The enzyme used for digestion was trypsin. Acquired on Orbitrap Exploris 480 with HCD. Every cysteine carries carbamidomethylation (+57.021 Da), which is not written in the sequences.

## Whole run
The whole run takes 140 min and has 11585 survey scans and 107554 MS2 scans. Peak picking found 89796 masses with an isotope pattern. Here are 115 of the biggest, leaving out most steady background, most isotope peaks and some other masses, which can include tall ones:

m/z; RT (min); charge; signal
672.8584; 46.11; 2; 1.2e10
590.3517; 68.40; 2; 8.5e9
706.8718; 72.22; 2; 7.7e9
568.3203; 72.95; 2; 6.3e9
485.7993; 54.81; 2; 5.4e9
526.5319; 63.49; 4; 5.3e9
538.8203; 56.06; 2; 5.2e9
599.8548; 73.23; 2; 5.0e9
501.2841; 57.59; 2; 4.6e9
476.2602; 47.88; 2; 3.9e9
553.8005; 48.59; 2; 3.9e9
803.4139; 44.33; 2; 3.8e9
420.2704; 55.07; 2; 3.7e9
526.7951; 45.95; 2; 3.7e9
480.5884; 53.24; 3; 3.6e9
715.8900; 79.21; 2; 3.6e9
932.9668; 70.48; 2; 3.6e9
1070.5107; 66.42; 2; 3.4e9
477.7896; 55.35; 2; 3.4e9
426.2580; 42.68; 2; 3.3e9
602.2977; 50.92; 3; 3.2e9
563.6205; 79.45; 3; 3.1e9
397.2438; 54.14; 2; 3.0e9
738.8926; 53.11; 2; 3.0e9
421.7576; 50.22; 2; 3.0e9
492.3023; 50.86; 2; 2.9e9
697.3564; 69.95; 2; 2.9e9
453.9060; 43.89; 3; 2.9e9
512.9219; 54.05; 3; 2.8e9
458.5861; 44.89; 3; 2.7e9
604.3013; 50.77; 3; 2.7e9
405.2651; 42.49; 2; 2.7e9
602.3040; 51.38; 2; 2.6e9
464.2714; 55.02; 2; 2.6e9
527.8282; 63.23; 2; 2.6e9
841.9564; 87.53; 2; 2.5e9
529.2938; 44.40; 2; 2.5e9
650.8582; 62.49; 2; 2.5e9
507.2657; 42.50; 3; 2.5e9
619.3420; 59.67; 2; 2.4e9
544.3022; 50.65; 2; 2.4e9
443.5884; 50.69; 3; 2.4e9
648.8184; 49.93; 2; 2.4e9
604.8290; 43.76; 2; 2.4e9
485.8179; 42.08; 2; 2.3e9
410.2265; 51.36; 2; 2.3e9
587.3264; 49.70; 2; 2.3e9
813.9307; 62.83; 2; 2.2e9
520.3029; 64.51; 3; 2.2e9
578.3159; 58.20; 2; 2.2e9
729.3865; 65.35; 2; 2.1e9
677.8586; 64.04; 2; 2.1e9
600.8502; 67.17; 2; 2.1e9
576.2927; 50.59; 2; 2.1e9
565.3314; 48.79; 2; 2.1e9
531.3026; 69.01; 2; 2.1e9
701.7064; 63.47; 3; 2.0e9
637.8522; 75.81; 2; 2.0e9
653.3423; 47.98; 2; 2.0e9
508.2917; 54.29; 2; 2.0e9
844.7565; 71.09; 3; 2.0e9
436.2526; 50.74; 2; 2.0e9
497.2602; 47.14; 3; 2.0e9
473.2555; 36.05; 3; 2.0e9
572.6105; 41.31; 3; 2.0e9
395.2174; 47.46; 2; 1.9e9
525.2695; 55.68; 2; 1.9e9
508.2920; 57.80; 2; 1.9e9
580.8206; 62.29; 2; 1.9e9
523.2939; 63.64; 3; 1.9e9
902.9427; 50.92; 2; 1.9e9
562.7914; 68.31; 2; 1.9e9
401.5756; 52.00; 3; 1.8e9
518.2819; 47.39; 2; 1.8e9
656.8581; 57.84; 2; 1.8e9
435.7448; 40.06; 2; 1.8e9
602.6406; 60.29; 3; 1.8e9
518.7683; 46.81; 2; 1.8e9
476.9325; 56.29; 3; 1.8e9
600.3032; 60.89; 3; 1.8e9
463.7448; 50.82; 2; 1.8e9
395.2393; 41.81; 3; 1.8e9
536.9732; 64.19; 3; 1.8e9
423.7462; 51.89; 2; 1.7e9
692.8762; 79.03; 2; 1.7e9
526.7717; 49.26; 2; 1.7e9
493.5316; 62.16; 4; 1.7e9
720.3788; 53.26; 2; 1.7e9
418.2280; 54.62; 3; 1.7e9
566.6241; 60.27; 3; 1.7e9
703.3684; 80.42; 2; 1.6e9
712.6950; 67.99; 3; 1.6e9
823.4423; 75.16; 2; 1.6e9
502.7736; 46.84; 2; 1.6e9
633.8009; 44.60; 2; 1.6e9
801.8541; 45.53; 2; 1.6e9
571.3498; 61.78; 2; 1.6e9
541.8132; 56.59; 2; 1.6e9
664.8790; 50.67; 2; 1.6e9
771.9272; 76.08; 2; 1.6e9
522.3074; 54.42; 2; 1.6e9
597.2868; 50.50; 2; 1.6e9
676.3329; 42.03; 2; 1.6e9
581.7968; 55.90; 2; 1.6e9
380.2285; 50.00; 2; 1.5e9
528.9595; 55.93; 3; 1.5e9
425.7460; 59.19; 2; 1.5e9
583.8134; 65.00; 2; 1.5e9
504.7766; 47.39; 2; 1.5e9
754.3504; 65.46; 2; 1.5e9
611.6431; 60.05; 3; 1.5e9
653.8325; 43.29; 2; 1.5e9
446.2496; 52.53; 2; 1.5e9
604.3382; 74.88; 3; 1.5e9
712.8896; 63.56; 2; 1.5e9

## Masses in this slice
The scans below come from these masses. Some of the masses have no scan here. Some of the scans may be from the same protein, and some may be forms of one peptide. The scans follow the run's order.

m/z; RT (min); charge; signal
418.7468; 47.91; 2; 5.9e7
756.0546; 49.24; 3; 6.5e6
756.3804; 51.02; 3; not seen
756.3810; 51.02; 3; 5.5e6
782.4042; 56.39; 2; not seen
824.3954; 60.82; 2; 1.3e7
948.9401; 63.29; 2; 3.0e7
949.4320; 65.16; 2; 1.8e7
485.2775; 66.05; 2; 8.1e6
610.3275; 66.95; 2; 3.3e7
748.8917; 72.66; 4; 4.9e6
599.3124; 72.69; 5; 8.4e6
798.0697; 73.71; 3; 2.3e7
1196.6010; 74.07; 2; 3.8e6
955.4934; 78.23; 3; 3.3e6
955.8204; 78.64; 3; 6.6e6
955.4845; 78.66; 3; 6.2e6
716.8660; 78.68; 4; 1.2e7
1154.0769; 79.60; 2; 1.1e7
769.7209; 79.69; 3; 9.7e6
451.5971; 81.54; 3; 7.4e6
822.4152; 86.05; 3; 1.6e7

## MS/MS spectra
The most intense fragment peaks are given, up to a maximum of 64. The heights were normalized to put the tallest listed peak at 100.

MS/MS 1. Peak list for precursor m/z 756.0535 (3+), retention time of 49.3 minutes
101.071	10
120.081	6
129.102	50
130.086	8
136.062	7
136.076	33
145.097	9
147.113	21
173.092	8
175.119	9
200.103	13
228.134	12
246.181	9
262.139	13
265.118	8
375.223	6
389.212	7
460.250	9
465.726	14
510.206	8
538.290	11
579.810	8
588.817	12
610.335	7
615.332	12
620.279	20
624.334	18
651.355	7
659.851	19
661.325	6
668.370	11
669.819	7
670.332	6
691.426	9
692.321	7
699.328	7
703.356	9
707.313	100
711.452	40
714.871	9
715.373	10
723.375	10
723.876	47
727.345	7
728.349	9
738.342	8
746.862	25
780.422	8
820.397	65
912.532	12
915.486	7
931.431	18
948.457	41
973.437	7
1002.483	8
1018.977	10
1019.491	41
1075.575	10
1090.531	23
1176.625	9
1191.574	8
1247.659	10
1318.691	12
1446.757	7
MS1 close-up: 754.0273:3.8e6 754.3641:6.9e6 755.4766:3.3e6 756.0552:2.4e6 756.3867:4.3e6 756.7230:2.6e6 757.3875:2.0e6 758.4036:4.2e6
Peak identities:
| m/z | ion |
|---|---|
| 147.11 | y1 |
| 389.21 | y4 |
| 460.25 | y5 |
| 620.28 | y6 |
| 707.31 | y7 |
| 820.40 | y8 |
| 948.46 | y9 |
| 1019.49 | y10 |
| 1090.53 | y11 |
| 1191.57 | y12 |
| 1075.58 | b9 |
| 538.29 | b9^2 |
| 1176.63 | b10 |
| 588.82 | b10^2 |
| 1247.66 | b11 |
| 624.33 | b11^2 |
| 1318.69 | b12 |
| 659.85 | b12^2 |
| 1446.76 | b13 |
| 723.88 | b13^2 |
| 780.42 | b14^2 |
| 129.10 | y1-18 |
| 130.09 | y1-17 |
| 931.43 | y9-17 |
| 465.73 | y9-18^2 |
| 579.81 | b10-18^2 |
| 615.33 | b11-18^2 |
| 714.87 | b13-18^2 |
| 715.37 | b13-17^2 |
| 145.10 | internal TA-28 |
| 173.09 | internal TA |
| 200.10 | internal AQ |
| 265.12 | internal YT |
| 101.07 | imm Q |
| 136.08 | imm Y |
First choice: LKKENGLEYTAAQISCANGAK
Probability: 99%

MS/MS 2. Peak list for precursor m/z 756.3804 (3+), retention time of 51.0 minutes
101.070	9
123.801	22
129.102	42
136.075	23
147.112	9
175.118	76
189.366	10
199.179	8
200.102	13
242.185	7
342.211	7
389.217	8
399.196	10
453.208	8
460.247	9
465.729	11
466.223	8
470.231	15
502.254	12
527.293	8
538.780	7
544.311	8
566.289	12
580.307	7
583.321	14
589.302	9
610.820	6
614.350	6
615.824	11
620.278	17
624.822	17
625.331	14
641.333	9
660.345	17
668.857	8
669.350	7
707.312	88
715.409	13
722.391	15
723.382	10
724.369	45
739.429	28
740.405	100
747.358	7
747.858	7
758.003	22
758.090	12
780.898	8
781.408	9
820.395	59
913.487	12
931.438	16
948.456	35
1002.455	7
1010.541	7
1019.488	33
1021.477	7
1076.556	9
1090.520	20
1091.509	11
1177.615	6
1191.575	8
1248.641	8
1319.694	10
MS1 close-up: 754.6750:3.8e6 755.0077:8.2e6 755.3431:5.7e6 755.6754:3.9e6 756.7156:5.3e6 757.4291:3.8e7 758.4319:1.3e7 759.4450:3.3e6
Relative to scan 1, the neutral mass is about 0.98 Da heavier. Shared peaks include scan 1's y5, y6, y7, y8, y9, y10, y11 and y12. Shifted by that mass, divided by the ion's charge: scan 1's b9 to 1076.56, b9^2 to 538.78, b10 to 1177.62, b10^2 to 589.30, b11 to 1248.64.
Peak identities:
| m/z | ion |
|---|---|
| 147.11 | y1 |
| 389.22 | y4 |
| 460.25 | y5 |
| 620.28 | y6 |
| 707.31 | y7 |
| 820.40 | y8 |
| 948.46 | y9 |
| 1019.49 | y10 |
| 1090.52 | y11 |
| 1191.58 | y12 |
| 242.19 | b2 |
| 614.35 | b5 |
| 913.49 | b8 |
| 1076.56 | b9 |
| 538.78 | b9^2 |
| 1177.62 | b10 |
| 589.30 | b10^2 |
| 1248.64 | b11 |
| 624.82 | b11^2 |
| 1319.69 | b12 |
| 660.35 | b12^2 |
| 724.37 | b13^2 |
| 129.10 | y1-18 |
| 931.44 | y9-17 |
| 465.73 | y9-18^2 |
| 466.22 | y9-17^2 |
| 1002.46 | y10-17 |
| 580.31 | b10-18^2 |
| 615.82 | b11-18^2 |
| 200.10 | internal AQ |
| 101.07 | imm Q |
| 136.08 | imm Y |
First choice: LKKEN(deam)GLEYTAAQISCANGAK
Probability: 95%

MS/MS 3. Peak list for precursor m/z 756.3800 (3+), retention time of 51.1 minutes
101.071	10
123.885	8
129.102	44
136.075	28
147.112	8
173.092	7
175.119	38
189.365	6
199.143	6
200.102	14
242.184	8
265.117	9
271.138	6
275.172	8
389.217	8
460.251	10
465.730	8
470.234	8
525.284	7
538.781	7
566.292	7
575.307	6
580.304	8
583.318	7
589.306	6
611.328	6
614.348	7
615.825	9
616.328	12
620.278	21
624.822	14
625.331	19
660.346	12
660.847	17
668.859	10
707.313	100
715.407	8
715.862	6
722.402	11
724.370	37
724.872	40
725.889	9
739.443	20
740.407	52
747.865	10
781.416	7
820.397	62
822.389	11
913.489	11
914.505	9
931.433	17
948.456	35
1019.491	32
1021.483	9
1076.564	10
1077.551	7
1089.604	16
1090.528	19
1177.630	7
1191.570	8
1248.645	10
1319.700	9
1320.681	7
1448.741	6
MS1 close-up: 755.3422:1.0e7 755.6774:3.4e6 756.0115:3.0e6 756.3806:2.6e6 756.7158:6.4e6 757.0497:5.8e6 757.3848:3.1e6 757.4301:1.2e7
The same precursor as scan 2 and at about the same time. The peaks in common include that scan's y5, y6, y7, y8, y9, y10, y11 and y12.
Peak identities:
| m/z | ion |
|---|---|
| 147.11 | y1 |
| 275.17 | y3 |
| 389.22 | y4 |
| 460.25 | y5 |
| 620.28 | y6 |
| 707.31 | y7 |
| 820.40 | y8 |
| 948.46 | y9 |
| 1019.49 | y10 |
| 1090.53 | y11 |
| 1191.57 | y12 |
| 242.18 | b2 |
| 614.35 | b5 |
| 913.49 | b8 |
| 1076.56 | b9 |
| 538.78 | b9^2 |
| 1177.63 | b10 |
| 589.31 | b10^2 |
| 1248.65 | b11 |
| 624.82 | b11^2 |
| 1319.70 | b12 |
| 660.35 | b12^2 |
| 724.37 | b13^2 |
| 129.10 | y1-18 |
| 931.43 | y9-17 |
| 465.73 | y9-18^2 |
| 580.30 | b10-18^2 |
| 615.83 | b11-18^2 |
| 715.86 | b13-17^2 |
| 173.09 | internal TA |
| 200.10 | internal AQ |
| 265.12 | internal YT |
| 271.14 | internal AAQ |
| 101.07 | imm Q |
| 136.08 | imm Y |
| 616.33 | b11-18^2+i |
| 660.85 | b12^2+i |
| 724.87 | b13^2+i |
First choice: LKKEN(deam)GLEYTAAQISCANGAK
Probability: 95%

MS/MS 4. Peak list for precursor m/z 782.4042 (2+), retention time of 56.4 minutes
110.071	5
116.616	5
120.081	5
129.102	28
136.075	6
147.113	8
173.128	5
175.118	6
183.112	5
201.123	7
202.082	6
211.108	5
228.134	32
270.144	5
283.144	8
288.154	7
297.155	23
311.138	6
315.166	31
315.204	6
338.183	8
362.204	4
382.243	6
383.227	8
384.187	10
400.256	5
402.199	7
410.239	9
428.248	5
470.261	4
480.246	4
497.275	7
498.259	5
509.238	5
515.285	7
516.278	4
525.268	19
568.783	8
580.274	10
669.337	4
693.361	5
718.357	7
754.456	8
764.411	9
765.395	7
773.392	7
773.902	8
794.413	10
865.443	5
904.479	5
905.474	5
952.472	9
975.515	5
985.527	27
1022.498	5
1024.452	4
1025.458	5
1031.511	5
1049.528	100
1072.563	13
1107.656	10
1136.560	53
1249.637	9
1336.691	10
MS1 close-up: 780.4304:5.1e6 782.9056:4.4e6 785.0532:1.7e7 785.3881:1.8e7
Peak identities:
| m/z | ion |
|---|---|
| 147.11 | y1 |
| 362.20 | y3 |
| 509.24 | y4 |
| 580.27 | y5 |
| 693.36 | y6 |
| 794.41 | y7 |
| 865.44 | y8 |
| 952.47 | y9 |
| 1049.53 | y10 |
| 525.27 | y10^2 |
| 1136.56 | y11 |
| 568.78 | y11^2 |
| 1249.64 | y12 |
| 228.13 | b2 |
| 315.17 | b3 |
| 428.25 | b4 |
| 515.29 | b5 |
| 129.10 | y1-18 |
| 516.28 | y5-64 |
| 985.53 | y10-64 |
| 1031.51 | y10-18 |
| 1072.56 | y11-64 |
| 211.11 | b2-17 |
| 297.16 | b3-18 |
| 410.24 | b4-18 |
| 497.28 | b5-18 |
| 498.26 | b5-17 |
| 400.26 | a4 |
| 773.39 | parent-18^2 |
| 173.13 | internal SL-28 |
| 183.11 | internal SL-18 |
| 201.12 | internal SL |
| 202.08 | internal NS |
| 270.14 | internal SLS-18 |
| 288.15 | internal SLS |
| 402.20 | internal NSLS |
| 470.26 | internal PSATL |
First choice: LNSLSPSATLAM(ox)SQK
Probability: 99%

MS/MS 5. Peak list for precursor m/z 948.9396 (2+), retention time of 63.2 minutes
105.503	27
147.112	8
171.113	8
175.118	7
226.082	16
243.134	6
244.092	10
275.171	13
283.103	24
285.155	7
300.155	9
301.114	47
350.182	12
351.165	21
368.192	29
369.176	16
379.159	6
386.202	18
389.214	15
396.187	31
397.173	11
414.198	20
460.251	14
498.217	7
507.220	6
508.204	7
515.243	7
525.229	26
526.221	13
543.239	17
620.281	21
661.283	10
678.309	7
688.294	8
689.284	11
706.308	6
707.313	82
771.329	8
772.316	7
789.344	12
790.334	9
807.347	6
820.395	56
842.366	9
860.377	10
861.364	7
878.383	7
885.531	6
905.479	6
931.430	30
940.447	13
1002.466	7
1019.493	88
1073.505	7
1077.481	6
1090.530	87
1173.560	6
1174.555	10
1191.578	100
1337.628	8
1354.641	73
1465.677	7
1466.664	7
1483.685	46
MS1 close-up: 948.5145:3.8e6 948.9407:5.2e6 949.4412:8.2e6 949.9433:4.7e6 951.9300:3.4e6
Compared with scan 1, this peptide measures about 369.27 Da lighter. Shared peaks include scan 1's y4, y5, y6, y7, y8, y10, y11 and y12. Moved by the same mass: that scan's b9 to 706.31 (b6 here), b10 to 807.35 (b7 here), b11 to 878.38 (b8 here), b13 to 1077.48 (b10 here).
Peak identities:
| m/z | ion |
|---|---|
| 147.11 | y1 |
| 275.17 | y3 |
| 389.21 | y4 |
| 460.25 | y5 |
| 620.28 | y6 |
| 707.31 | y7 |
| 820.40 | y8 |
| 1019.49 | y10 |
| 1090.53 | y11 |
| 1191.58 | y12 |
| 1354.64 | y13 |
| 1483.69 | y14 |
| 244.09 | b2 |
| 301.11 | b3 |
| 414.20 | b4 |
| 543.24 | b5 |
| 706.31 | b6 |
| 807.35 | b7 |
| 878.38 | b8 |
| 1077.48 | b10 |
| 1002.47 | y10-17 |
| 1073.51 | y11-17 |
| 1174.56 | y12-17 |
| 1465.68 | y14-18 |
| 1466.66 | y14-17 |
| 226.08 | b2-18 |
| 283.10 | b3-18 |
| 396.19 | b4-18 |
| 397.17 | b4-17 |
| 525.23 | b5-18 |
| 688.29 | b6-18 |
| 789.34 | b7-18 |
| 860.38 | b8-18 |
| 861.36 | b8-17 |
| 386.20 | a4 |
| 515.24 | a5 |
| 678.31 | a6 |
| 171.11 | internal GL |
| 243.13 | internal LE |
| 285.16 | internal NGL |
| 300.16 | internal GLE |
First choice: ENGLEYTAAQISCANGAK
Probability: 99%

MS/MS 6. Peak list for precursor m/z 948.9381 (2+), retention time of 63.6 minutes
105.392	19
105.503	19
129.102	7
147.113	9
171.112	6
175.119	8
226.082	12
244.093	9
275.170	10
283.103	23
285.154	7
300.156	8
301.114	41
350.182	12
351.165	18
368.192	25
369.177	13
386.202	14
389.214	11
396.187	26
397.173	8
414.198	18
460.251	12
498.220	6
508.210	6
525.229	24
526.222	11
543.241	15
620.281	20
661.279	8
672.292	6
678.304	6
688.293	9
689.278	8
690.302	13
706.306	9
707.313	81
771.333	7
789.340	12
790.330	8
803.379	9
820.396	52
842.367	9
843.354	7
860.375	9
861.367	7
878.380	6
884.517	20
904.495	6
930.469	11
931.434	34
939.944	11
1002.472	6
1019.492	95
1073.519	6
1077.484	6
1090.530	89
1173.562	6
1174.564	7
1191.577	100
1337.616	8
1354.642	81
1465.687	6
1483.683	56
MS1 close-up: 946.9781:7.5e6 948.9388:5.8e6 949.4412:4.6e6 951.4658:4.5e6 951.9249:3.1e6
The same precursor as scan 5 and at about the same time. The peaks in common include that scan's y6, y7, y8, y10, y11, y12, y13 and y14.
Peak identities:
| m/z | ion |
|---|---|
| 147.11 | y1 |
| 275.17 | y3 |
| 389.21 | y4 |
| 460.25 | y5 |
| 620.28 | y6 |
| 707.31 | y7 |
| 820.40 | y8 |
| 1019.49 | y10 |
| 1090.53 | y11 |
| 1191.58 | y12 |
| 1354.64 | y13 |
| 1483.68 | y14 |
| 244.09 | b2 |
| 301.11 | b3 |
| 414.20 | b4 |
| 543.24 | b5 |
| 706.31 | b6 |
| 878.38 | b8 |
| 1077.48 | b10 |
| 129.10 | y1-18 |
| 1002.47 | y10-17 |
| 1337.62 | y13-17 |
| 226.08 | b2-18 |
| 283.10 | b3-18 |
| 396.19 | b4-18 |
| 397.17 | b4-17 |
| 525.23 | b5-18 |
| 688.29 | b6-18 |
| 689.28 | b6-17 |
| 789.34 | b7-18 |
| 790.33 | b7-17 |
| 860.38 | b8-18 |
| 861.37 | b8-17 |
| 386.20 | a4 |
| 678.30 | a6 |
| 171.11 | internal GL |
| 285.15 | internal NGL |
| 300.16 | internal GLE |
First choice: ENGLEYTAAQISCANGAK
Probability: 99%

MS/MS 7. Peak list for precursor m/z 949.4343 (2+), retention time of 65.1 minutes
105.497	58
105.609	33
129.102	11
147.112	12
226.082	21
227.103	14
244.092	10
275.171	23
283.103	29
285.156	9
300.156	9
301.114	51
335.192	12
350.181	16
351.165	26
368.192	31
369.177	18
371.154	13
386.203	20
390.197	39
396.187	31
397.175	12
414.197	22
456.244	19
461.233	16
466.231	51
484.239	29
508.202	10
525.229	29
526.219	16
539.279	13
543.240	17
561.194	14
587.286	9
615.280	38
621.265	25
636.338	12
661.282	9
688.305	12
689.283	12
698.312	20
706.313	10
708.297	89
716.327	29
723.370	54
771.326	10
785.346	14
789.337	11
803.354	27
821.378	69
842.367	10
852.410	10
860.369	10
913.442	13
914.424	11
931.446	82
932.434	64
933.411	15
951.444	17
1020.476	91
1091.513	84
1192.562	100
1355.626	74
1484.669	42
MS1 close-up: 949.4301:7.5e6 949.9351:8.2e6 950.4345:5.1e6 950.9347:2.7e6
Relative to scan 5, this peptide measures about 0.99 Da heavier. The peaks in common include scan 5's b2, b3, b4, b5, y1 and y3. Moved by the same mass: scan 5's y4 to 390.20, y5 to 461.23, y6 to 621.27, y7 to 708.30, y8 to 821.38.
Peak identities:
| m/z | ion |
|---|---|
| 147.11 | y1 |
| 275.17 | y3 |
| 390.20 | y4 |
| 461.23 | y5 |
| 621.27 | y6 |
| 708.30 | y7 |
| 821.38 | y8 |
| 1020.48 | y10 |
| 1091.51 | y11 |
| 1192.56 | y12 |
| 1355.63 | y13 |
| 1484.67 | y14 |
| 244.09 | b2 |
| 301.11 | b3 |
| 414.20 | b4 |
| 543.24 | b5 |
| 129.10 | y1-18 |
| 226.08 | b2-18 |
| 283.10 | b3-18 |
| 396.19 | b4-18 |
| 397.18 | b4-17 |
| 525.23 | b5-18 |
| 526.22 | b5-17 |
| 689.28 | b6-17 |
| 789.34 | b7-18 |
| 860.37 | b8-18 |
| 386.20 | a4 |
| 285.16 | internal NGL |
| 300.16 | internal GLE |
First choice: ENGLEYTAAQISCAN(deam)GAK
Probability: 99%

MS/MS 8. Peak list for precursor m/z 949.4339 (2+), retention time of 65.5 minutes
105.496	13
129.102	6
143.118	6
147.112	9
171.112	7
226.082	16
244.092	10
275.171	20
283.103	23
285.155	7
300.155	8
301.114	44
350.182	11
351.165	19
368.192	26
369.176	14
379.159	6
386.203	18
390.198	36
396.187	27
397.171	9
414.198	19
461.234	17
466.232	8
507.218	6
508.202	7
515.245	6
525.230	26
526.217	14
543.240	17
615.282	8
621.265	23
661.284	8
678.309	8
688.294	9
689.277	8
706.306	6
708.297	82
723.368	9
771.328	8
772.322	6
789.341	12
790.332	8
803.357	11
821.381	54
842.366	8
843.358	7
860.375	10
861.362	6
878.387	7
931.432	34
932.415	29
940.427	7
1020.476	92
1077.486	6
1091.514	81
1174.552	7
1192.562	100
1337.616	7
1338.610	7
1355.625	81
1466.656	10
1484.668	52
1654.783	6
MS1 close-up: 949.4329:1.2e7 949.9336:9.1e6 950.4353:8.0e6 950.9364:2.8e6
The same precursor as scan 7 and at about the same time. Recurring here: scan 7's y6, y7, y8, y10, y11, y12, y13 and y14.
Peak identities:
| m/z | ion |
|---|---|
| 147.11 | y1 |
| 275.17 | y3 |
| 390.20 | y4 |
| 461.23 | y5 |
| 621.27 | y6 |
| 708.30 | y7 |
| 821.38 | y8 |
| 1020.48 | y10 |
| 1091.51 | y11 |
| 1192.56 | y12 |
| 1355.63 | y13 |
| 678.31 | y13^2 |
| 1484.67 | y14 |
| 1654.78 | y16 |
| 244.09 | b2 |
| 301.11 | b3 |
| 414.20 | b4 |
| 543.24 | b5 |
| 706.31 | b6 |
| 878.39 | b8 |
| 1077.49 | b10 |
| 129.10 | y1-18 |
| 1174.55 | y12-18 |
| 1337.62 | y13-18 |
| 1466.66 | y14-18 |
| 226.08 | b2-18 |
| 283.10 | b3-18 |
| 396.19 | b4-18 |
| 397.17 | b4-17 |
| 525.23 | b5-18 |
| 526.22 | b5-17 |
| 688.29 | b6-18 |
| 689.28 | b6-17 |
| 789.34 | b7-18 |
| 790.33 | b7-17 |
| 860.38 | b8-18 |
| 861.36 | b8-17 |
| 386.20 | a4 |
| 515.25 | a5 |
| 940.43 | parent-18^2 |
| 143.12 | internal GL-28 |
| 171.11 | internal GL |
| 285.16 | internal NGL |
| 300.16 | internal GLE |
| 1338.61 | y13-18+i |
First choice: ENGLEYTAAQISCAN(deam)GAK
Probability: 99%

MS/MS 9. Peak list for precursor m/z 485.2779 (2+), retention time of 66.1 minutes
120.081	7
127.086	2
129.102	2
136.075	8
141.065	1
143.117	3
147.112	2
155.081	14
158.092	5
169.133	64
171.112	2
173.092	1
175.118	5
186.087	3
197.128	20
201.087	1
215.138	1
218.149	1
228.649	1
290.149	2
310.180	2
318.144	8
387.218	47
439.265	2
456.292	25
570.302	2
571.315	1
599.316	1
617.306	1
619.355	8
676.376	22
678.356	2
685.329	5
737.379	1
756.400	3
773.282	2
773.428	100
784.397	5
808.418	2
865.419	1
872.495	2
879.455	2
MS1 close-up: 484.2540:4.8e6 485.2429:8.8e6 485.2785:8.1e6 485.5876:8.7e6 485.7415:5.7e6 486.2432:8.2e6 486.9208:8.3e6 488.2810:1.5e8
Peak identities:
| m/z | ion |
|---|---|
| 175.12 | y1 |
| 456.29 | y4 |
| 228.65 | y4^2 |
| 619.36 | y5 |
| 310.18 | y5^2 |
| 676.38 | y6 |
| 773.43 | y7 |
| 387.22 | y7^2 |
| 872.50 | y8 |
| 197.13 | b2 |
| 158.09 | y1-17 |
| 439.27 | y4-17 |
| 756.40 | y7-17 |
| 169.13 | a2 |
| 127.09 | internal PG-28 |
| 155.08 | internal PG |
| 318.14 | internal PGY |
| 599.32 | internal PGYPAL |
| 136.08 | imm Y |
First choice: PVPGYPALR
Probability: 99%

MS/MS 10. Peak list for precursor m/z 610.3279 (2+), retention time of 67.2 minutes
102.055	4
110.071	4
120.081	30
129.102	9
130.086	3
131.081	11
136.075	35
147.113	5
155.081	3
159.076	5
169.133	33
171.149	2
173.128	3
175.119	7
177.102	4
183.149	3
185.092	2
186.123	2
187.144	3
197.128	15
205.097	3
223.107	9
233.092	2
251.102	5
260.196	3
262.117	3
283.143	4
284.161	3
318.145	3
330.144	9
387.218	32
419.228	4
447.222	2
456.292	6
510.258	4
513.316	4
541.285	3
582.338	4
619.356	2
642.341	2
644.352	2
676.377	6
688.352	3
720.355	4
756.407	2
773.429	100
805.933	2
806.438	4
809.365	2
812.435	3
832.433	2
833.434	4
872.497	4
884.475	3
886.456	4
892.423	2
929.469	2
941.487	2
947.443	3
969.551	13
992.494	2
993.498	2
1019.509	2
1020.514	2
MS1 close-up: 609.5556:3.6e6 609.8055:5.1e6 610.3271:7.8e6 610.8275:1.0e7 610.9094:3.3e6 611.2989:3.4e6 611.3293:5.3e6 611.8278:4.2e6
Relative to scan 9, this peptide measures about 250.10 Da heavier. The peaks in common include that scan's y1, y4, y5, y6, y7, y7^2 and y8. Shifted by that mass: that scan's b2 to 447.22 (b4 here).
Peak identities:
| m/z | ion |
|---|---|
| 175.12 | y1 |
| 456.29 | y4 |
| 619.36 | y5 |
| 676.38 | y6 |
| 773.43 | y7 |
| 387.22 | y7^2 |
| 872.50 | y8 |
| 969.55 | y9 |
| 251.10 | b2 |
| 447.22 | b4 |
| 756.41 | y7-17 |
| 233.09 | b2-18 |
| 330.14 | b3-18 |
| 223.11 | a2 |
| 419.23 | a4 |
| 155.08 | internal PG |
| 169.13 | internal PV-28 |
| 185.09 | internal SP |
| 197.13 | internal PV |
| 284.16 | internal SPV |
| 318.15 | internal PGY |
| 136.08 | imm Y |
First choice: YSPVPGYPALR
Probability: 99%

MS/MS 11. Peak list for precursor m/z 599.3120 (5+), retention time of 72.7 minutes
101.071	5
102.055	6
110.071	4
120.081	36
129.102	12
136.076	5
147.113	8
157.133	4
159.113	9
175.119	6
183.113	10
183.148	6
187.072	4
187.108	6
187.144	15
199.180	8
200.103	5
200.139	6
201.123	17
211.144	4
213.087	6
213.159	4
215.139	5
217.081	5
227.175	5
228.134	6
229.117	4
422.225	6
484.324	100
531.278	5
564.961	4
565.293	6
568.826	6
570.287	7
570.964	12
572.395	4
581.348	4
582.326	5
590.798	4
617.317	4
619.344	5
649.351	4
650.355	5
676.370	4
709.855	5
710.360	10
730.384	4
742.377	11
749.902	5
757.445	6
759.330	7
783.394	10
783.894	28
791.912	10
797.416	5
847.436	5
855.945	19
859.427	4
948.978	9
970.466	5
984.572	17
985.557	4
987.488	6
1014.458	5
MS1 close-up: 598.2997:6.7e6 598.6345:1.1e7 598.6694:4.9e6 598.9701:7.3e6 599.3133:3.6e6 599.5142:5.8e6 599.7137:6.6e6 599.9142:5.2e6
Peak identities:
| m/z | ion |
|---|---|
| 147.11 | y1 |
| 568.83 | y10^2 |
| 619.34 | y11^2 |
| 676.37 | y12^2 |
| 749.90 | y13^2 |
| 855.95 | y15^2 |
| 570.96 | y15^3 |
| 948.98 | y17^2 |
| 200.10 | b2 |
| 570.29 | b6 |
| 797.42 | b8 |
| 859.43 | b24^3 |
| 129.10 | y1-18 |
| 847.44 | y15-17^2 |
| 101.07 | imm Q |
| 102.06 | imm E |
| 110.07 | imm H |
| 120.08 | imm F |
First choice: AQGVDVINLSVGEPDFNTPDHIKEAAKK
Probability: 90%

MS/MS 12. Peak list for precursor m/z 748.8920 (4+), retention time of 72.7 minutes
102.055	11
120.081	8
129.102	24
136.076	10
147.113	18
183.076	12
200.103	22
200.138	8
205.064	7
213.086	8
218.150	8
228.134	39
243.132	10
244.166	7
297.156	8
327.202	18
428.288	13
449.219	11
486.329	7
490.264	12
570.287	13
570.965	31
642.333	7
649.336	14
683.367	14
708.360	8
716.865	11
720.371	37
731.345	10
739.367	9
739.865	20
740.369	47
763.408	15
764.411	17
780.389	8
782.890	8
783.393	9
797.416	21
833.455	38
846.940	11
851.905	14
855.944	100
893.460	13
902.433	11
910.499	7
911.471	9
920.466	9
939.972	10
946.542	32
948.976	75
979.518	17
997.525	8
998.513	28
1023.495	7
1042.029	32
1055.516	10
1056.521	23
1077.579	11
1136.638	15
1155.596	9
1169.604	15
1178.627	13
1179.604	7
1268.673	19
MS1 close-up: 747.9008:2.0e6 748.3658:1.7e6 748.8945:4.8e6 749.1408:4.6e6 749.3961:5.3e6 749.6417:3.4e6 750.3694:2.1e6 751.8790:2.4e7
The same neutral mass as scan 11, in a different charge state and at about the same time. Shared peaks include scan 11's b2, b6, b8, y1, y15^2, y15^3 and y17^2.
Peak identities:
| m/z | ion |
|---|---|
| 147.11 | y1 |
| 1136.64 | y10 |
| 855.94 | y15^2 |
| 570.97 | y15^3 |
| 920.47 | y16^2 |
| 948.98 | y17^2 |
| 998.51 | y18^2 |
| 1042.03 | y19^2 |
| 1155.60 | y21^2 |
| 200.10 | b2 |
| 570.29 | b6 |
| 683.37 | b7 |
| 797.42 | b8 |
| 910.50 | b9 |
| 997.53 | b10 |
| 129.10 | y1-18 |
| 846.94 | y15-18^2 |
| 939.97 | y17-18^2 |
| 183.08 | b2-17 |
| 780.39 | b8-17 |
| 979.52 | b10-18 |
| 200.14 | internal AK |
| 213.09 | internal PD |
| 228.13 | internal IN |
| 327.20 | internal VIN |
| 102.06 | imm E |
| 120.08 | imm F |
First choice: AQGVDVINLSVGEPDFNTPDHIKEAAKK
Probability: 90%
Probably co-isolated: M(ox)GNTMLLATVCAAK, charge 2, m/z 748.86; its peaks: b2 205.06, y2 218.15, y4 449.22, y6 649.34, y7 720.37, y8 833.46, y9 946.54, y10 1077.58, y11 1178.63

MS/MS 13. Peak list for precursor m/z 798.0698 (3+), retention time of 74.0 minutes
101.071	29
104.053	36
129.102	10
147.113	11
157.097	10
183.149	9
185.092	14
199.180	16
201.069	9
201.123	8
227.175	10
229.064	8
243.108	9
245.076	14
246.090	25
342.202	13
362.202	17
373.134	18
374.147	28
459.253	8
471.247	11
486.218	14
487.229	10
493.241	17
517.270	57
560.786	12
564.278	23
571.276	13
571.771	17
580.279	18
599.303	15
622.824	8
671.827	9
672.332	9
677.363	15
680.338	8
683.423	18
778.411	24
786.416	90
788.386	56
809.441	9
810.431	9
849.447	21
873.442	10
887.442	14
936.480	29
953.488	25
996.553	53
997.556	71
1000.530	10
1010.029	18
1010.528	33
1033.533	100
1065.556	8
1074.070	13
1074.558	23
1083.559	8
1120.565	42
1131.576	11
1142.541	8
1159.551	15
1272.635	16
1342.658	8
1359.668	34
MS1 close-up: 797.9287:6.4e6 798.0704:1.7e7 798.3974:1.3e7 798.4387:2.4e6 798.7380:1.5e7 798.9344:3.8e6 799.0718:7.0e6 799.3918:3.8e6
Peak identities:
| m/z | ion |
|---|---|
| 147.11 | y1 |
| 362.20 | y3 |
| 493.24 | y4 |
| 564.28 | y5 |
| 677.36 | y6 |
| 778.41 | y7 |
| 849.45 | y8 |
| 936.48 | y9 |
| 1033.53 | y10 |
| 517.27 | y10^2 |
| 1120.57 | y11 |
| 560.79 | y11^2 |
| 953.49 | y18^2 |
| 1010.03 | y19^2 |
| 246.09 | b2 |
| 374.15 | b3 |
| 487.23 | b4 |
| 1159.55 | b10 |
| 580.28 | b10^2 |
| 1272.64 | b11 |
| 1359.67 | b12 |
| 680.34 | b12^2 |
| 129.10 | y1-18 |
| 229.06 | b2-17 |
| 571.28 | b10-18^2 |
| 571.77 | b10-17^2 |
| 671.83 | b12-17^2 |
| 157.10 | internal SP-28 |
| 185.09 | internal SP |
| 201.12 | internal LS |
| 243.11 | internal NQ |
| 101.07 | imm Q |
| 104.05 | imm M |
| 672.33 | b12-17^2+i |
| 1010.53 | y19^2+i |
First choice: MNQLSDRLNSLSPSATLAMSQK
Probability: 99%
Probably co-isolated: LLDEQPIPPMTNVK, charge 2, m/z 797.93; its peaks: b2 227.18, b3 342.20, b4 471.25, b5 599.30, y7 786.42, b7 809.44, y9 996.55

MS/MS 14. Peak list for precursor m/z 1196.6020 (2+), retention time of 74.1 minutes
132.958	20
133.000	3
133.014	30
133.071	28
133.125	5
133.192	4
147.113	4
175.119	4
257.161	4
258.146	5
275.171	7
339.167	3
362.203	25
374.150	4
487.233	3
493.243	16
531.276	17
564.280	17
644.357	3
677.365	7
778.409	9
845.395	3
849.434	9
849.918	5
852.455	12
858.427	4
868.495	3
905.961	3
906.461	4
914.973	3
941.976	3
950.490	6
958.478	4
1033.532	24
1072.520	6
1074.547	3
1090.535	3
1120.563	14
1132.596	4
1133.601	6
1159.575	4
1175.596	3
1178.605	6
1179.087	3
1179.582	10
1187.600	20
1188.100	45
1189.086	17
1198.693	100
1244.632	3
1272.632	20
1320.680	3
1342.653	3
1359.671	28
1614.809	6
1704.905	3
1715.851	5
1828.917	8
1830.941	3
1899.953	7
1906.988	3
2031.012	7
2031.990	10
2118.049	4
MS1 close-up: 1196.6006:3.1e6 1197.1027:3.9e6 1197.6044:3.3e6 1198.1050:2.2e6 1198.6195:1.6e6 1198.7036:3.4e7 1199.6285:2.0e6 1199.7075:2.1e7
The same neutral mass as scan 13, at another charge and at about the same time. The peaks in common include that scan's y1, y3, y4, y5, y6, y7, y10 and y11.
Peak identities:
| m/z | ion |
|---|---|
| 147.11 | y1 |
| 275.17 | y2 |
| 362.20 | y3 |
| 493.24 | y4 |
| 564.28 | y5 |
| 677.37 | y6 |
| 778.41 | y7 |
| 1033.53 | y10 |
| 1120.56 | y11 |
| 1320.68 | y13 |
| 852.46 | y16^2 |
| 374.15 | b3 |
| 487.23 | b4 |
| 845.40 | b7 |
| 958.48 | b8 |
| 1072.52 | b9 |
| 1272.63 | b11 |
| 1359.67 | b12 |
| 1614.81 | b15 |
| 1715.85 | b16 |
| 858.43 | b16^2 |
| 1828.92 | b17 |
| 914.97 | b17^2 |
| 1899.95 | b18 |
| 950.49 | b18^2 |
| 2031.01 | b19 |
| 2118.05 | b20 |
| 257.16 | y2-18 |
| 258.15 | y2-17 |
| 1342.65 | b12-17 |
| 849.92 | b16-17^2 |
| 905.96 | b17-18^2 |
| 906.46 | b17-17^2 |
| 941.98 | b18-17^2 |
| 1244.63 | a11 |
| 1187.60 | parent-18^2 |
| 1188.10 | parent-17^2 |
First choice: MNQLSDRLNSLSPSATLAMSQK
Probability: 99%

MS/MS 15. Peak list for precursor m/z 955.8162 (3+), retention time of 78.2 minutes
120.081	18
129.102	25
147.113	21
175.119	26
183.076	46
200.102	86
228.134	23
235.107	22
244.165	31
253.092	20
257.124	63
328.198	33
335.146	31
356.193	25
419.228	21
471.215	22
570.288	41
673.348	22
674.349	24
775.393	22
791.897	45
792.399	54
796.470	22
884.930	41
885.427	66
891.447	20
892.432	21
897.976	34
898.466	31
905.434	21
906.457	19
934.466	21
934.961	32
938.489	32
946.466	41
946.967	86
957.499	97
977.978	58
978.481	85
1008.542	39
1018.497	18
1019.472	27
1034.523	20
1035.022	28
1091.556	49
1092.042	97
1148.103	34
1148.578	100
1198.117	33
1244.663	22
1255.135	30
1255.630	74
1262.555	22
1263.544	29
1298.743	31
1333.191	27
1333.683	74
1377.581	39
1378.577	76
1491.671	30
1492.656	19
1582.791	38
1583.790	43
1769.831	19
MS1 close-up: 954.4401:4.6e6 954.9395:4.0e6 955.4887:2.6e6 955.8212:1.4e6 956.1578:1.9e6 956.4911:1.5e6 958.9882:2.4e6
Compared with scan 11, the neutral mass is about 127.10 Da lighter. Shared peaks include scan 11's b2, b6 and y1.
Peak identities:
| m/z | ion |
|---|---|
| 147.11 | y1 |
| 796.47 | y7 |
| 1008.54 | y9 |
| 1582.79 | y14 |
| 791.90 | y14^2 |
| 884.93 | y16^2 |
| 934.47 | y17^2 |
| 977.98 | y18^2 |
| 1034.52 | y19^2 |
| 1092.04 | y20^2 |
| 1148.58 | y21^2 |
| 1198.12 | y22^2 |
| 1255.63 | y23^2 |
| 1333.68 | y25^2 |
| 200.10 | b2 |
| 257.12 | b3 |
| 356.19 | b4 |
| 471.22 | b5 |
| 570.29 | b6 |
| 129.10 | y1-18 |
| 183.08 | b2-17 |
| 328.20 | a4 |
| 120.08 | imm F |
| 792.40 | y14^2+i |
| 885.43 | y16^2+i |
| 934.96 | y17^2+i |
| 978.48 | y18^2+i |
| 1035.02 | y19^2+i |
| 1583.79 | y14+i |
First choice: AQGVDVIN(deam)LSVGEPDFNTPDHIKEAAK
Probability: 75%
Lower-ranked matches: AQGVDVINLSVGEPDFN(deam)TPDHIKEAAK - 10%

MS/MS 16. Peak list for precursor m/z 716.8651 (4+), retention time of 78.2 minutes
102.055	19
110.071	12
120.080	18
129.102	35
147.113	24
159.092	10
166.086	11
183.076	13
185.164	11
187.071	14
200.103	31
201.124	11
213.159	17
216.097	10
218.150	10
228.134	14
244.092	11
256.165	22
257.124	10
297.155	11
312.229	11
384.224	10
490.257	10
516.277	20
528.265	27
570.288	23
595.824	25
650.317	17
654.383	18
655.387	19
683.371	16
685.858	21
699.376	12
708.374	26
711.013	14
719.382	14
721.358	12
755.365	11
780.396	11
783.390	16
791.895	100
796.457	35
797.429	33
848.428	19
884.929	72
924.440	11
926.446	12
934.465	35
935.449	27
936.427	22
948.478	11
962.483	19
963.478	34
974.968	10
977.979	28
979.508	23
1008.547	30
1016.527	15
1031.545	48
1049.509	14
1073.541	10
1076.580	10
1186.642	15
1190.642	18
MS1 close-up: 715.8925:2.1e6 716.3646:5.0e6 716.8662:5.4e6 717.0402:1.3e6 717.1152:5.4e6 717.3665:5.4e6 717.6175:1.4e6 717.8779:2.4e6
Relative to scan 11, the neutral mass is about 128.09 Da lighter. The peaks in common include that scan's b2, b6 and y1. Moved by the same mass, divided by the ion's charge: scan 11's y13^2 to 685.86 (y12^2 here), y15^2 to 791.90 (y14^2 here), y15^3 to 528.27 (y14^3 here), y17^2 to 884.93 (y16^2 here).
Peak identities:
| m/z | ion |
|---|---|
| 147.11 | y1 |
| 218.15 | y2 |
| 1008.55 | y9 |
| 685.86 | y12^2 |
| 791.90 | y14^2 |
| 528.27 | y14^3 |
| 884.93 | y16^2 |
| 934.47 | y17^2 |
| 977.98 | y18^2 |
| 200.10 | b2 |
| 257.12 | b3 |
| 570.29 | b6 |
| 683.37 | b7 |
| 129.10 | y1-18 |
| 201.12 | y2-17 |
| 183.08 | b2-17 |
| 185.16 | internal VI-28 |
| 187.07 | internal GE |
| 213.16 | internal VI |
| 216.10 | internal NT |
| 228.13 | internal IN |
| 102.06 | imm E |
| 110.07 | imm H |
| 120.08 | imm F |
First choice: AQGVDVINLSVGEPDFNTPDHIKEAAK
Probability: 99%

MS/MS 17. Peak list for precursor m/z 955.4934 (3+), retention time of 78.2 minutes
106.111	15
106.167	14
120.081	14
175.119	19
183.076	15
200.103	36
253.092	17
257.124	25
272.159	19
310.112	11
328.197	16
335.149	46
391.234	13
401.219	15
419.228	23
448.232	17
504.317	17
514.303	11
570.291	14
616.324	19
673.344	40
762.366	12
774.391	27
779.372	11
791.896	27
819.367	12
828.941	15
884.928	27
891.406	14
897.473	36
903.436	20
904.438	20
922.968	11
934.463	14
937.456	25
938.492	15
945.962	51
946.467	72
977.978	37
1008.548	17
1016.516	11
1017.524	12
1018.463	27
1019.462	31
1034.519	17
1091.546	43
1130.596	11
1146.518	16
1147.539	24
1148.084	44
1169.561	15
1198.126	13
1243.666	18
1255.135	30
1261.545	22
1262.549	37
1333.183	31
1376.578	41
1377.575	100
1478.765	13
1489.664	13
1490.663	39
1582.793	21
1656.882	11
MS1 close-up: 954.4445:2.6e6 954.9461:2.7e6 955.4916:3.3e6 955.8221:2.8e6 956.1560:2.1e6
The same neutral mass as scan 16, at another charge and at about the same time. Shared peaks include scan 16's b2, b3, b6, y9, y14^2, y16^2, y17^2 and y18^2.
Peak identities:
| m/z | ion |
|---|---|
| 1008.55 | y9 |
| 1582.79 | y14 |
| 791.90 | y14^2 |
| 884.93 | y16^2 |
| 934.46 | y17^2 |
| 977.98 | y18^2 |
| 1034.52 | y19^2 |
| 1091.55 | y20^2 |
| 1148.08 | y21^2 |
| 1255.14 | y23^2 |
| 1333.18 | y25^2 |
| 200.10 | b2 |
| 257.12 | b3 |
| 570.29 | b6 |
| 272.16 | y3-17 |
| 183.08 | b2-17 |
| 120.08 | imm F |
First choice: AQGVDVINLSVGEPDFNTPDHIKEAAK
Probability: 90%
Probably co-isolated: LGTFLDDQDETGPAICR, charge 2, m/z 954.44; its peaks: y1 175.12, y2 335.15, b4 419.23, y3 448.23, y5 616.32, y6 673.34, b7 762.37, y7 774.39, y8 903.44, y9 1018.46, y10 1146.52, y11 1261.55, y12 1376.58, y13 1489.66

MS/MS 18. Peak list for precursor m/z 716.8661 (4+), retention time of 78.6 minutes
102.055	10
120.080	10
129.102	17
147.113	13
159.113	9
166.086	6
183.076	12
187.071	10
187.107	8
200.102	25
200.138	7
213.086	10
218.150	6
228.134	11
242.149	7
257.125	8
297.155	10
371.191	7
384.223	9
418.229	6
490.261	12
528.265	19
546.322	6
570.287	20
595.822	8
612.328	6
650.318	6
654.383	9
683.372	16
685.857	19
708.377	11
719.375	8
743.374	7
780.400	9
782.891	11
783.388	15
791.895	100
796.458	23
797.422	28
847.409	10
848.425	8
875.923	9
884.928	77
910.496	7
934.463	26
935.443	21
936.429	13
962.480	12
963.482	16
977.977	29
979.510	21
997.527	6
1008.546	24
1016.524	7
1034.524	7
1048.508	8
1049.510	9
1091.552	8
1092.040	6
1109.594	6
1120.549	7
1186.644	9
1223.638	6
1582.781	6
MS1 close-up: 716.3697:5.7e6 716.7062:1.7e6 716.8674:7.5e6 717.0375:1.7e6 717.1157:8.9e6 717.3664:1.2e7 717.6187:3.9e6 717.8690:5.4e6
The same precursor as scan 16 and at about the same time. The peaks in common include scan 16's y2, y9, y12^2, y14^2, y14^3, y16^2, y17^2 and y18^2.
Peak identities:
| m/z | ion |
|---|---|
| 147.11 | y1 |
| 218.15 | y2 |
| 418.23 | y4 |
| 546.32 | y5 |
| 796.46 | y7 |
| 1008.55 | y9 |
| 1109.59 | y10 |
| 1223.64 | y11 |
| 612.33 | y11^2 |
| 685.86 | y12^2 |
| 743.37 | y13^2 |
| 1582.78 | y14 |
| 791.90 | y14^2 |
| 528.27 | y14^3 |
| 884.93 | y16^2 |
| 934.46 | y17^2 |
| 977.98 | y18^2 |
| 1034.52 | y19^2 |
| 1091.55 | y20^2 |
| 200.10 | b2 |
| 257.13 | b3 |
| 570.29 | b6 |
| 683.37 | b7 |
| 797.42 | b8 |
| 910.50 | b9 |
| 997.53 | b10 |
| 129.10 | y1-18 |
| 200.14 | y2-18 |
| 782.89 | y14-18^2 |
| 783.39 | y14-17^2 |
| 847.41 | y15-18^2 |
| 875.92 | y16-18^2 |
| 183.08 | b2-17 |
| 979.51 | b10-18 |
| 159.11 | internal SV-28 |
| 187.07 | internal GE |
| 187.11 | internal SV |
| 213.09 | internal PD |
| 228.13 | internal IN |
| 371.19 | internal GVDV |
| 102.06 | imm E |
| 120.08 | imm F |
First choice: AQGVDVINLSVGEPDFNTPDHIKEAAK
Probability: 99%

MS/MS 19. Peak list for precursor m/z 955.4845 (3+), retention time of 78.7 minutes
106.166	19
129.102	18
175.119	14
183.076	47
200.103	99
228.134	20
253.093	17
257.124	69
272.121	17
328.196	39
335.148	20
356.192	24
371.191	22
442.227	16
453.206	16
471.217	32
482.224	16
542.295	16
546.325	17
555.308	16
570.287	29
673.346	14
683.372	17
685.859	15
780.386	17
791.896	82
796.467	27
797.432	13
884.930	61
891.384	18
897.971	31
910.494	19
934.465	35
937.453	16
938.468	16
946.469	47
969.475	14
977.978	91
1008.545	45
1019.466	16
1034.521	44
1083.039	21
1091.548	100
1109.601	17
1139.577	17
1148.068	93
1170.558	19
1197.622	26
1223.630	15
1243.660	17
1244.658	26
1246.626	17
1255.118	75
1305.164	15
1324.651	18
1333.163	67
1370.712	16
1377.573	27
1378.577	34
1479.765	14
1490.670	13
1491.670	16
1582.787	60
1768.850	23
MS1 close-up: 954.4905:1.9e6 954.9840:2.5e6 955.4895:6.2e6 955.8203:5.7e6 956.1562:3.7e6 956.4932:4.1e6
Same neutral mass as scan 16, in a different charge state and at about the same time. The peaks in common include that scan's b6, b7, y9, y12^2, y14^2, y16^2, y17^2 and y18^2.
Peak identities:
| m/z | ion |
|---|---|
| 546.33 | y5 |
| 796.47 | y7 |
| 1008.55 | y9 |
| 1109.60 | y10 |
| 555.31 | y10^2 |
| 1223.63 | y11 |
| 1370.71 | y12 |
| 685.86 | y12^2 |
| 1582.79 | y14 |
| 791.90 | y14^2 |
| 1768.85 | y16 |
| 884.93 | y16^2 |
| 934.47 | y17^2 |
| 977.98 | y18^2 |
| 1034.52 | y19^2 |
| 1091.55 | y20^2 |
| 1148.07 | y21^2 |
| 1197.62 | y22^2 |
| 1255.12 | y23^2 |
| 1333.16 | y25^2 |
| 200.10 | b2 |
| 257.12 | b3 |
| 356.19 | b4 |
| 471.22 | b5 |
| 570.29 | b6 |
| 683.37 | b7 |
| 910.49 | b9 |
| 129.10 | y1-18 |
| 969.48 | y18-17^2 |
| 1083.04 | y20-17^2 |
| 1139.58 | y21-17^2 |
| 1246.63 | y23-17^2 |
| 1324.65 | y25-17^2 |
| 183.08 | b2-17 |
| 453.21 | b5-18 |
| 780.39 | b8-17 |
| 328.20 | a4 |
| 542.30 | a6 |
| 228.13 | internal IN |
| 253.09 | internal DH |
| 272.12 | internal GVD |
| 371.19 | internal GVDV |
| 442.23 | internal DVIN |
First choice: AQGVDVINLSVGEPDFNTPDHIKEAAK
Probability: 99%

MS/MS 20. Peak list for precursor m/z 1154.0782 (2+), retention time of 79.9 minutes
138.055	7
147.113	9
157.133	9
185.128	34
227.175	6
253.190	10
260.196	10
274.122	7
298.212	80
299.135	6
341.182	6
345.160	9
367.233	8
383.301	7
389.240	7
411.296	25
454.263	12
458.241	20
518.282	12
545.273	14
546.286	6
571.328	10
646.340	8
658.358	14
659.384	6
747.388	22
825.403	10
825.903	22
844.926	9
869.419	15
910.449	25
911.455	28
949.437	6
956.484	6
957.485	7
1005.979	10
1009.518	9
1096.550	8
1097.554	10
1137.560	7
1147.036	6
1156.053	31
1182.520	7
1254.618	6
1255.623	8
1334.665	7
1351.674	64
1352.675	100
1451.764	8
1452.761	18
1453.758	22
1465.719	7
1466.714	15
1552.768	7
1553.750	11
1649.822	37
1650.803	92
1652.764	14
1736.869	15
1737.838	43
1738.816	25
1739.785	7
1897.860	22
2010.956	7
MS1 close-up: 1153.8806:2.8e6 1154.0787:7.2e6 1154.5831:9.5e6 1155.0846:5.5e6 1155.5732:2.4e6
Peak identities:
| m/z | ion |
|---|---|
| 147.11 | y1 |
| 260.20 | y2 |
| 389.24 | y3 |
| 518.28 | y4 |
| 646.34 | y5 |
| 747.39 | y6 |
| 910.45 | y7 |
| 1009.52 | y8 |
| 1096.55 | y9 |
| 1254.62 | y11 |
| 1351.67 | y12 |
| 1465.72 | y13 |
| 825.40 | y15^2 |
| 185.13 | b2 |
| 298.21 | b3 |
| 411.30 | b4 |
| 571.33 | b5 |
| 658.36 | b6 |
| 956.48 | b9 |
| 1137.56 | b11-17 |
| 157.13 | a2 |
| 383.30 | a4 |
| 299.14 | internal PSN |
| 911.46 | y7+i |
| 957.49 | b9+i |
| 1097.55 | y9+i |
| 1255.62 | y11+i |
| 1352.68 | y12+i |
First choice: ALILCSPSNPTGSVYTQEELK
Probability: 99%

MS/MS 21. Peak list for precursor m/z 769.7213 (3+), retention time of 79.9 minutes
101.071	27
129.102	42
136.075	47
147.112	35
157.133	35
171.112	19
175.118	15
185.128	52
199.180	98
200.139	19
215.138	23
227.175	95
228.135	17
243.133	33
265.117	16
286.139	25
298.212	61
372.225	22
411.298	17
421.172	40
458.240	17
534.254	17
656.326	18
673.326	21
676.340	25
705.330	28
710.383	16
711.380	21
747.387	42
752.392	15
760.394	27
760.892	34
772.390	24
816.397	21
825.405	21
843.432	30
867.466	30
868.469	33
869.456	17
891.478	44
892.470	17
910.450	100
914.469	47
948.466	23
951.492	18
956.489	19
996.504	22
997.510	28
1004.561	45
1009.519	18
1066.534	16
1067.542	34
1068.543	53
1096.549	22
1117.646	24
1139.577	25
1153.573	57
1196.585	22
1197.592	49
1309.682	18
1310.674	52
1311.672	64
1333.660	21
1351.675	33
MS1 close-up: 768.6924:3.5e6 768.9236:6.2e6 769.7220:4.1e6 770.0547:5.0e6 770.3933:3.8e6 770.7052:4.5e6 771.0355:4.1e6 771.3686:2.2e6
The same neutral mass as scan 20, at another charge and at about the same time. Shared peaks include scan 20's b9, y1, y6, y7, y8, y9, y12 and y15^2.
Peak identities:
| m/z | ion |
|---|---|
| 147.11 | y1 |
| 747.39 | y6 |
| 910.45 | y7 |
| 1009.52 | y8 |
| 1096.55 | y9 |
| 1153.57 | y10 |
| 1351.68 | y12 |
| 676.34 | y12^2 |
| 825.41 | y15^2 |
| 185.13 | b2 |
| 298.21 | b3 |
| 411.30 | b4 |
| 956.49 | b9 |
| 129.10 | y1-18 |
| 1333.66 | y12-18 |
| 816.40 | y15-18^2 |
| 157.13 | a2 |
| 101.07 | imm Q |
| 136.08 | imm Y |
First choice: ALILCSPSNPTGSVYTQEELK
Probability: 99%

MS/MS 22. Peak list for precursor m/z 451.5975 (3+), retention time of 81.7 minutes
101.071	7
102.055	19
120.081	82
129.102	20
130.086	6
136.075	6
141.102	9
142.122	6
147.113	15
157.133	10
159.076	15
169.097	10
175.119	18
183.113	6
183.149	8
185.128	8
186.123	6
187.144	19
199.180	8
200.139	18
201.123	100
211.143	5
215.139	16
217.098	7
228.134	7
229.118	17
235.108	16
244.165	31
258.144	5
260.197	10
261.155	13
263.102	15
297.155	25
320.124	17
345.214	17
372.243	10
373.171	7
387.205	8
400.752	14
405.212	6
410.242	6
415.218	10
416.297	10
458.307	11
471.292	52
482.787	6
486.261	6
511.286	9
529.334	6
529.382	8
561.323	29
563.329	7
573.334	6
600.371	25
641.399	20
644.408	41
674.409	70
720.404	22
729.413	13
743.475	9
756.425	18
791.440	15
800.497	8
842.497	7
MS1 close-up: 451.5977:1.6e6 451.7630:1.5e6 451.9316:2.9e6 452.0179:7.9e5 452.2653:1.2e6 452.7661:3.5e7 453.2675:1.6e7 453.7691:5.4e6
Peak identities:
| m/z | ion |
|---|---|
| 147.11 | y1 |
| 244.17 | y2 |
| 345.21 | y3 |
| 529.33 | y5 |
| 600.37 | y6 |
| 729.41 | y7 |
| 842.50 | y8 |
| 215.14 | b2 |
| 511.29 | b5 |
| 129.10 | y1-18 |
| 130.09 | y1-17 |
| 187.14 | a2 |
| 101.07 | imm Q |
| 102.06 | imm E |
First choice: ITPAQLEAAITPK
Probability: 99%

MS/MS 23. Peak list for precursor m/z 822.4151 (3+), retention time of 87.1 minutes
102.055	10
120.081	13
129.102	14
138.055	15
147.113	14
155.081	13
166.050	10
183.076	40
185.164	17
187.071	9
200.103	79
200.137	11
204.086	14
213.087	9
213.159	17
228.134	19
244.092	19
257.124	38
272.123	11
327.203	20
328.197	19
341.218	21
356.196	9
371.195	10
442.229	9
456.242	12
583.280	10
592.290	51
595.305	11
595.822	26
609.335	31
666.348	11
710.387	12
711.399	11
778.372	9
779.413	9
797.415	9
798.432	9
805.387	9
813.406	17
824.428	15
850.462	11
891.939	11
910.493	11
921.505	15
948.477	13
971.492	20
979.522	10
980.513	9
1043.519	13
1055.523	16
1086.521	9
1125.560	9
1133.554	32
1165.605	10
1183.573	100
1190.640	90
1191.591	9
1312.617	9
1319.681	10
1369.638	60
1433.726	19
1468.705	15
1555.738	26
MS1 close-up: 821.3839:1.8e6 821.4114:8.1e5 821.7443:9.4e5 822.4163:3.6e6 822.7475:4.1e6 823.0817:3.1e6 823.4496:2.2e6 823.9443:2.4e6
Compared with scan 16, this peptide measures about 399.21 Da lighter. The peaks in common include scan 16's b2, b3 and y1. Shifted by that mass, divided by the ion's charge: scan 16's y9 to 609.34 (y5 here), y14^2 to 592.29 (y10^2 here), y18^2 to 778.37 (y14^2 here).
Peak identities:
| m/z | ion |
|---|---|
| 147.11 | y1 |
| 609.34 | y5 |
| 710.39 | y6 |
| 824.43 | y7 |
| 971.49 | y8 |
| 1086.52 | y9 |
| 1183.57 | y10 |
| 592.29 | y10^2 |
| 1312.62 | y11 |
| 1369.64 | y12 |
| 1468.71 | y13 |
| 1555.74 | y14 |
| 778.37 | y14^2 |
| 891.94 | y16^2 |
| 948.48 | y17^2 |
| 1055.52 | y19^2 |
| 200.10 | b2 |
| 257.12 | b3 |
| 356.20 | b4 |
| 797.42 | b8 |
| 910.49 | b9 |
| 129.10 | y1-18 |
| 583.28 | y10-18^2 |
| 183.08 | b2-17 |
| 666.35 | b7-17 |
| 979.52 | b10-18 |
| 328.20 | a4 |
| 185.16 | internal VI-28 |
| 187.07 | internal GE |
| 200.14 | internal IN-28 |
| 213.09 | internal PD |
| 213.16 | internal VI |
| 228.13 | internal IN |
| 272.12 | internal GVD |
| 327.20 | internal VIN |
| 341.22 | internal INL |
| 371.20 | internal GVDV |
| 442.23 | internal DVIN |
| 102.06 | imm E |
| 120.08 | imm F |
First choice: AQGVDVINLSVGEPDFNTPDHIK
Probability: 99%

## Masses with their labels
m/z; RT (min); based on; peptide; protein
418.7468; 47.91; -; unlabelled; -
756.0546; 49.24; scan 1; LKKENGLEYTAAQISCANGAK; Aminotransferase (A0A415AB80)
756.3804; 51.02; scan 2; LKKEN(deam)GLEYTAAQISCANGAK; Aminotransferase (A0A415AB80)
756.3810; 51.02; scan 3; LKKEN(deam)GLEYTAAQISCANGAK; Aminotransferase (A0A415AB80)
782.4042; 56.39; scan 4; LNSLSPSATLAM(ox)SQK; Aminotransferase (A0A415AB80)
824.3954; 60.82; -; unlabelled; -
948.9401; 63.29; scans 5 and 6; ENGLEYTAAQISCANGAK; Aminotransferase (A0A415AB80)
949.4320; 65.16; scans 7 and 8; ENGLEYTAAQISCAN(deam)GAK; Aminotransferase (A0A415AB80)
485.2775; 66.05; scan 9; PVPGYPALR; Aminotransferase (A0A415AB80)
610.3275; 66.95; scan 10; YSPVPGYPALR; Aminotransferase (A0A415AB80)
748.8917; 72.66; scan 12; AQGVDVINLSVGEPDFNTPDHIKEAAKK; Aminotransferase (A0A415AB80)
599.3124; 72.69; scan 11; AQGVDVINLSVGEPDFNTPDHIKEAAKK; Aminotransferase (A0A415AB80)
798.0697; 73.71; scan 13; MNQLSDRLNSLSPSATLAMSQK; Aminotransferase (A0A415AB80)
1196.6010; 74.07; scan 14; MNQLSDRLNSLSPSATLAMSQK; Aminotransferase (A0A415AB80)
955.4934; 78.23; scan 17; AQGVDVINLSVGEPDFNTPDHIKEAAK; Aminotransferase (A0A415AB80)
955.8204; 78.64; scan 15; AQGVDVIN(deam)LSVGEPDFNTPDHIKEAAK (site uncertain); Aminotransferase (A0A415AB80)
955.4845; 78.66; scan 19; AQGVDVINLSVGEPDFNTPDHIKEAAK; Aminotransferase (A0A415AB80)
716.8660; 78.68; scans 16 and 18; AQGVDVINLSVGEPDFNTPDHIKEAAK; Aminotransferase (A0A415AB80)
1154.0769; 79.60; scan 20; ALILCSPSNPTGSVYTQEELK; Aminotransferase (A0A415AB80)
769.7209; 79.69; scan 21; ALILCSPSNPTGSVYTQEELK; Aminotransferase (A0A415AB80)
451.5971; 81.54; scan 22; ITPAQLEAAITPK; Aminotransferase (A0A415AB80)
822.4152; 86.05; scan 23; AQGVDVINLSVGEPDFNTPDHIK; Aminotransferase (A0A415AB80)

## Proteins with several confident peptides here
- Scans 1, 2, 3, 4, 5, 6, 7, 8, 9, 10, 11, 12, 13, 14, 15, 16, 17, 18, 19, 20, 21, 22 and 23: 11 peptides of Aminotransferase (DWZ95_21220, A0A415AB80, Bacteroides intestinalis). These scans cover residues 1-22, 28-55, 64-74, 81-101, 152-164 and 167-187 of its 397 residues.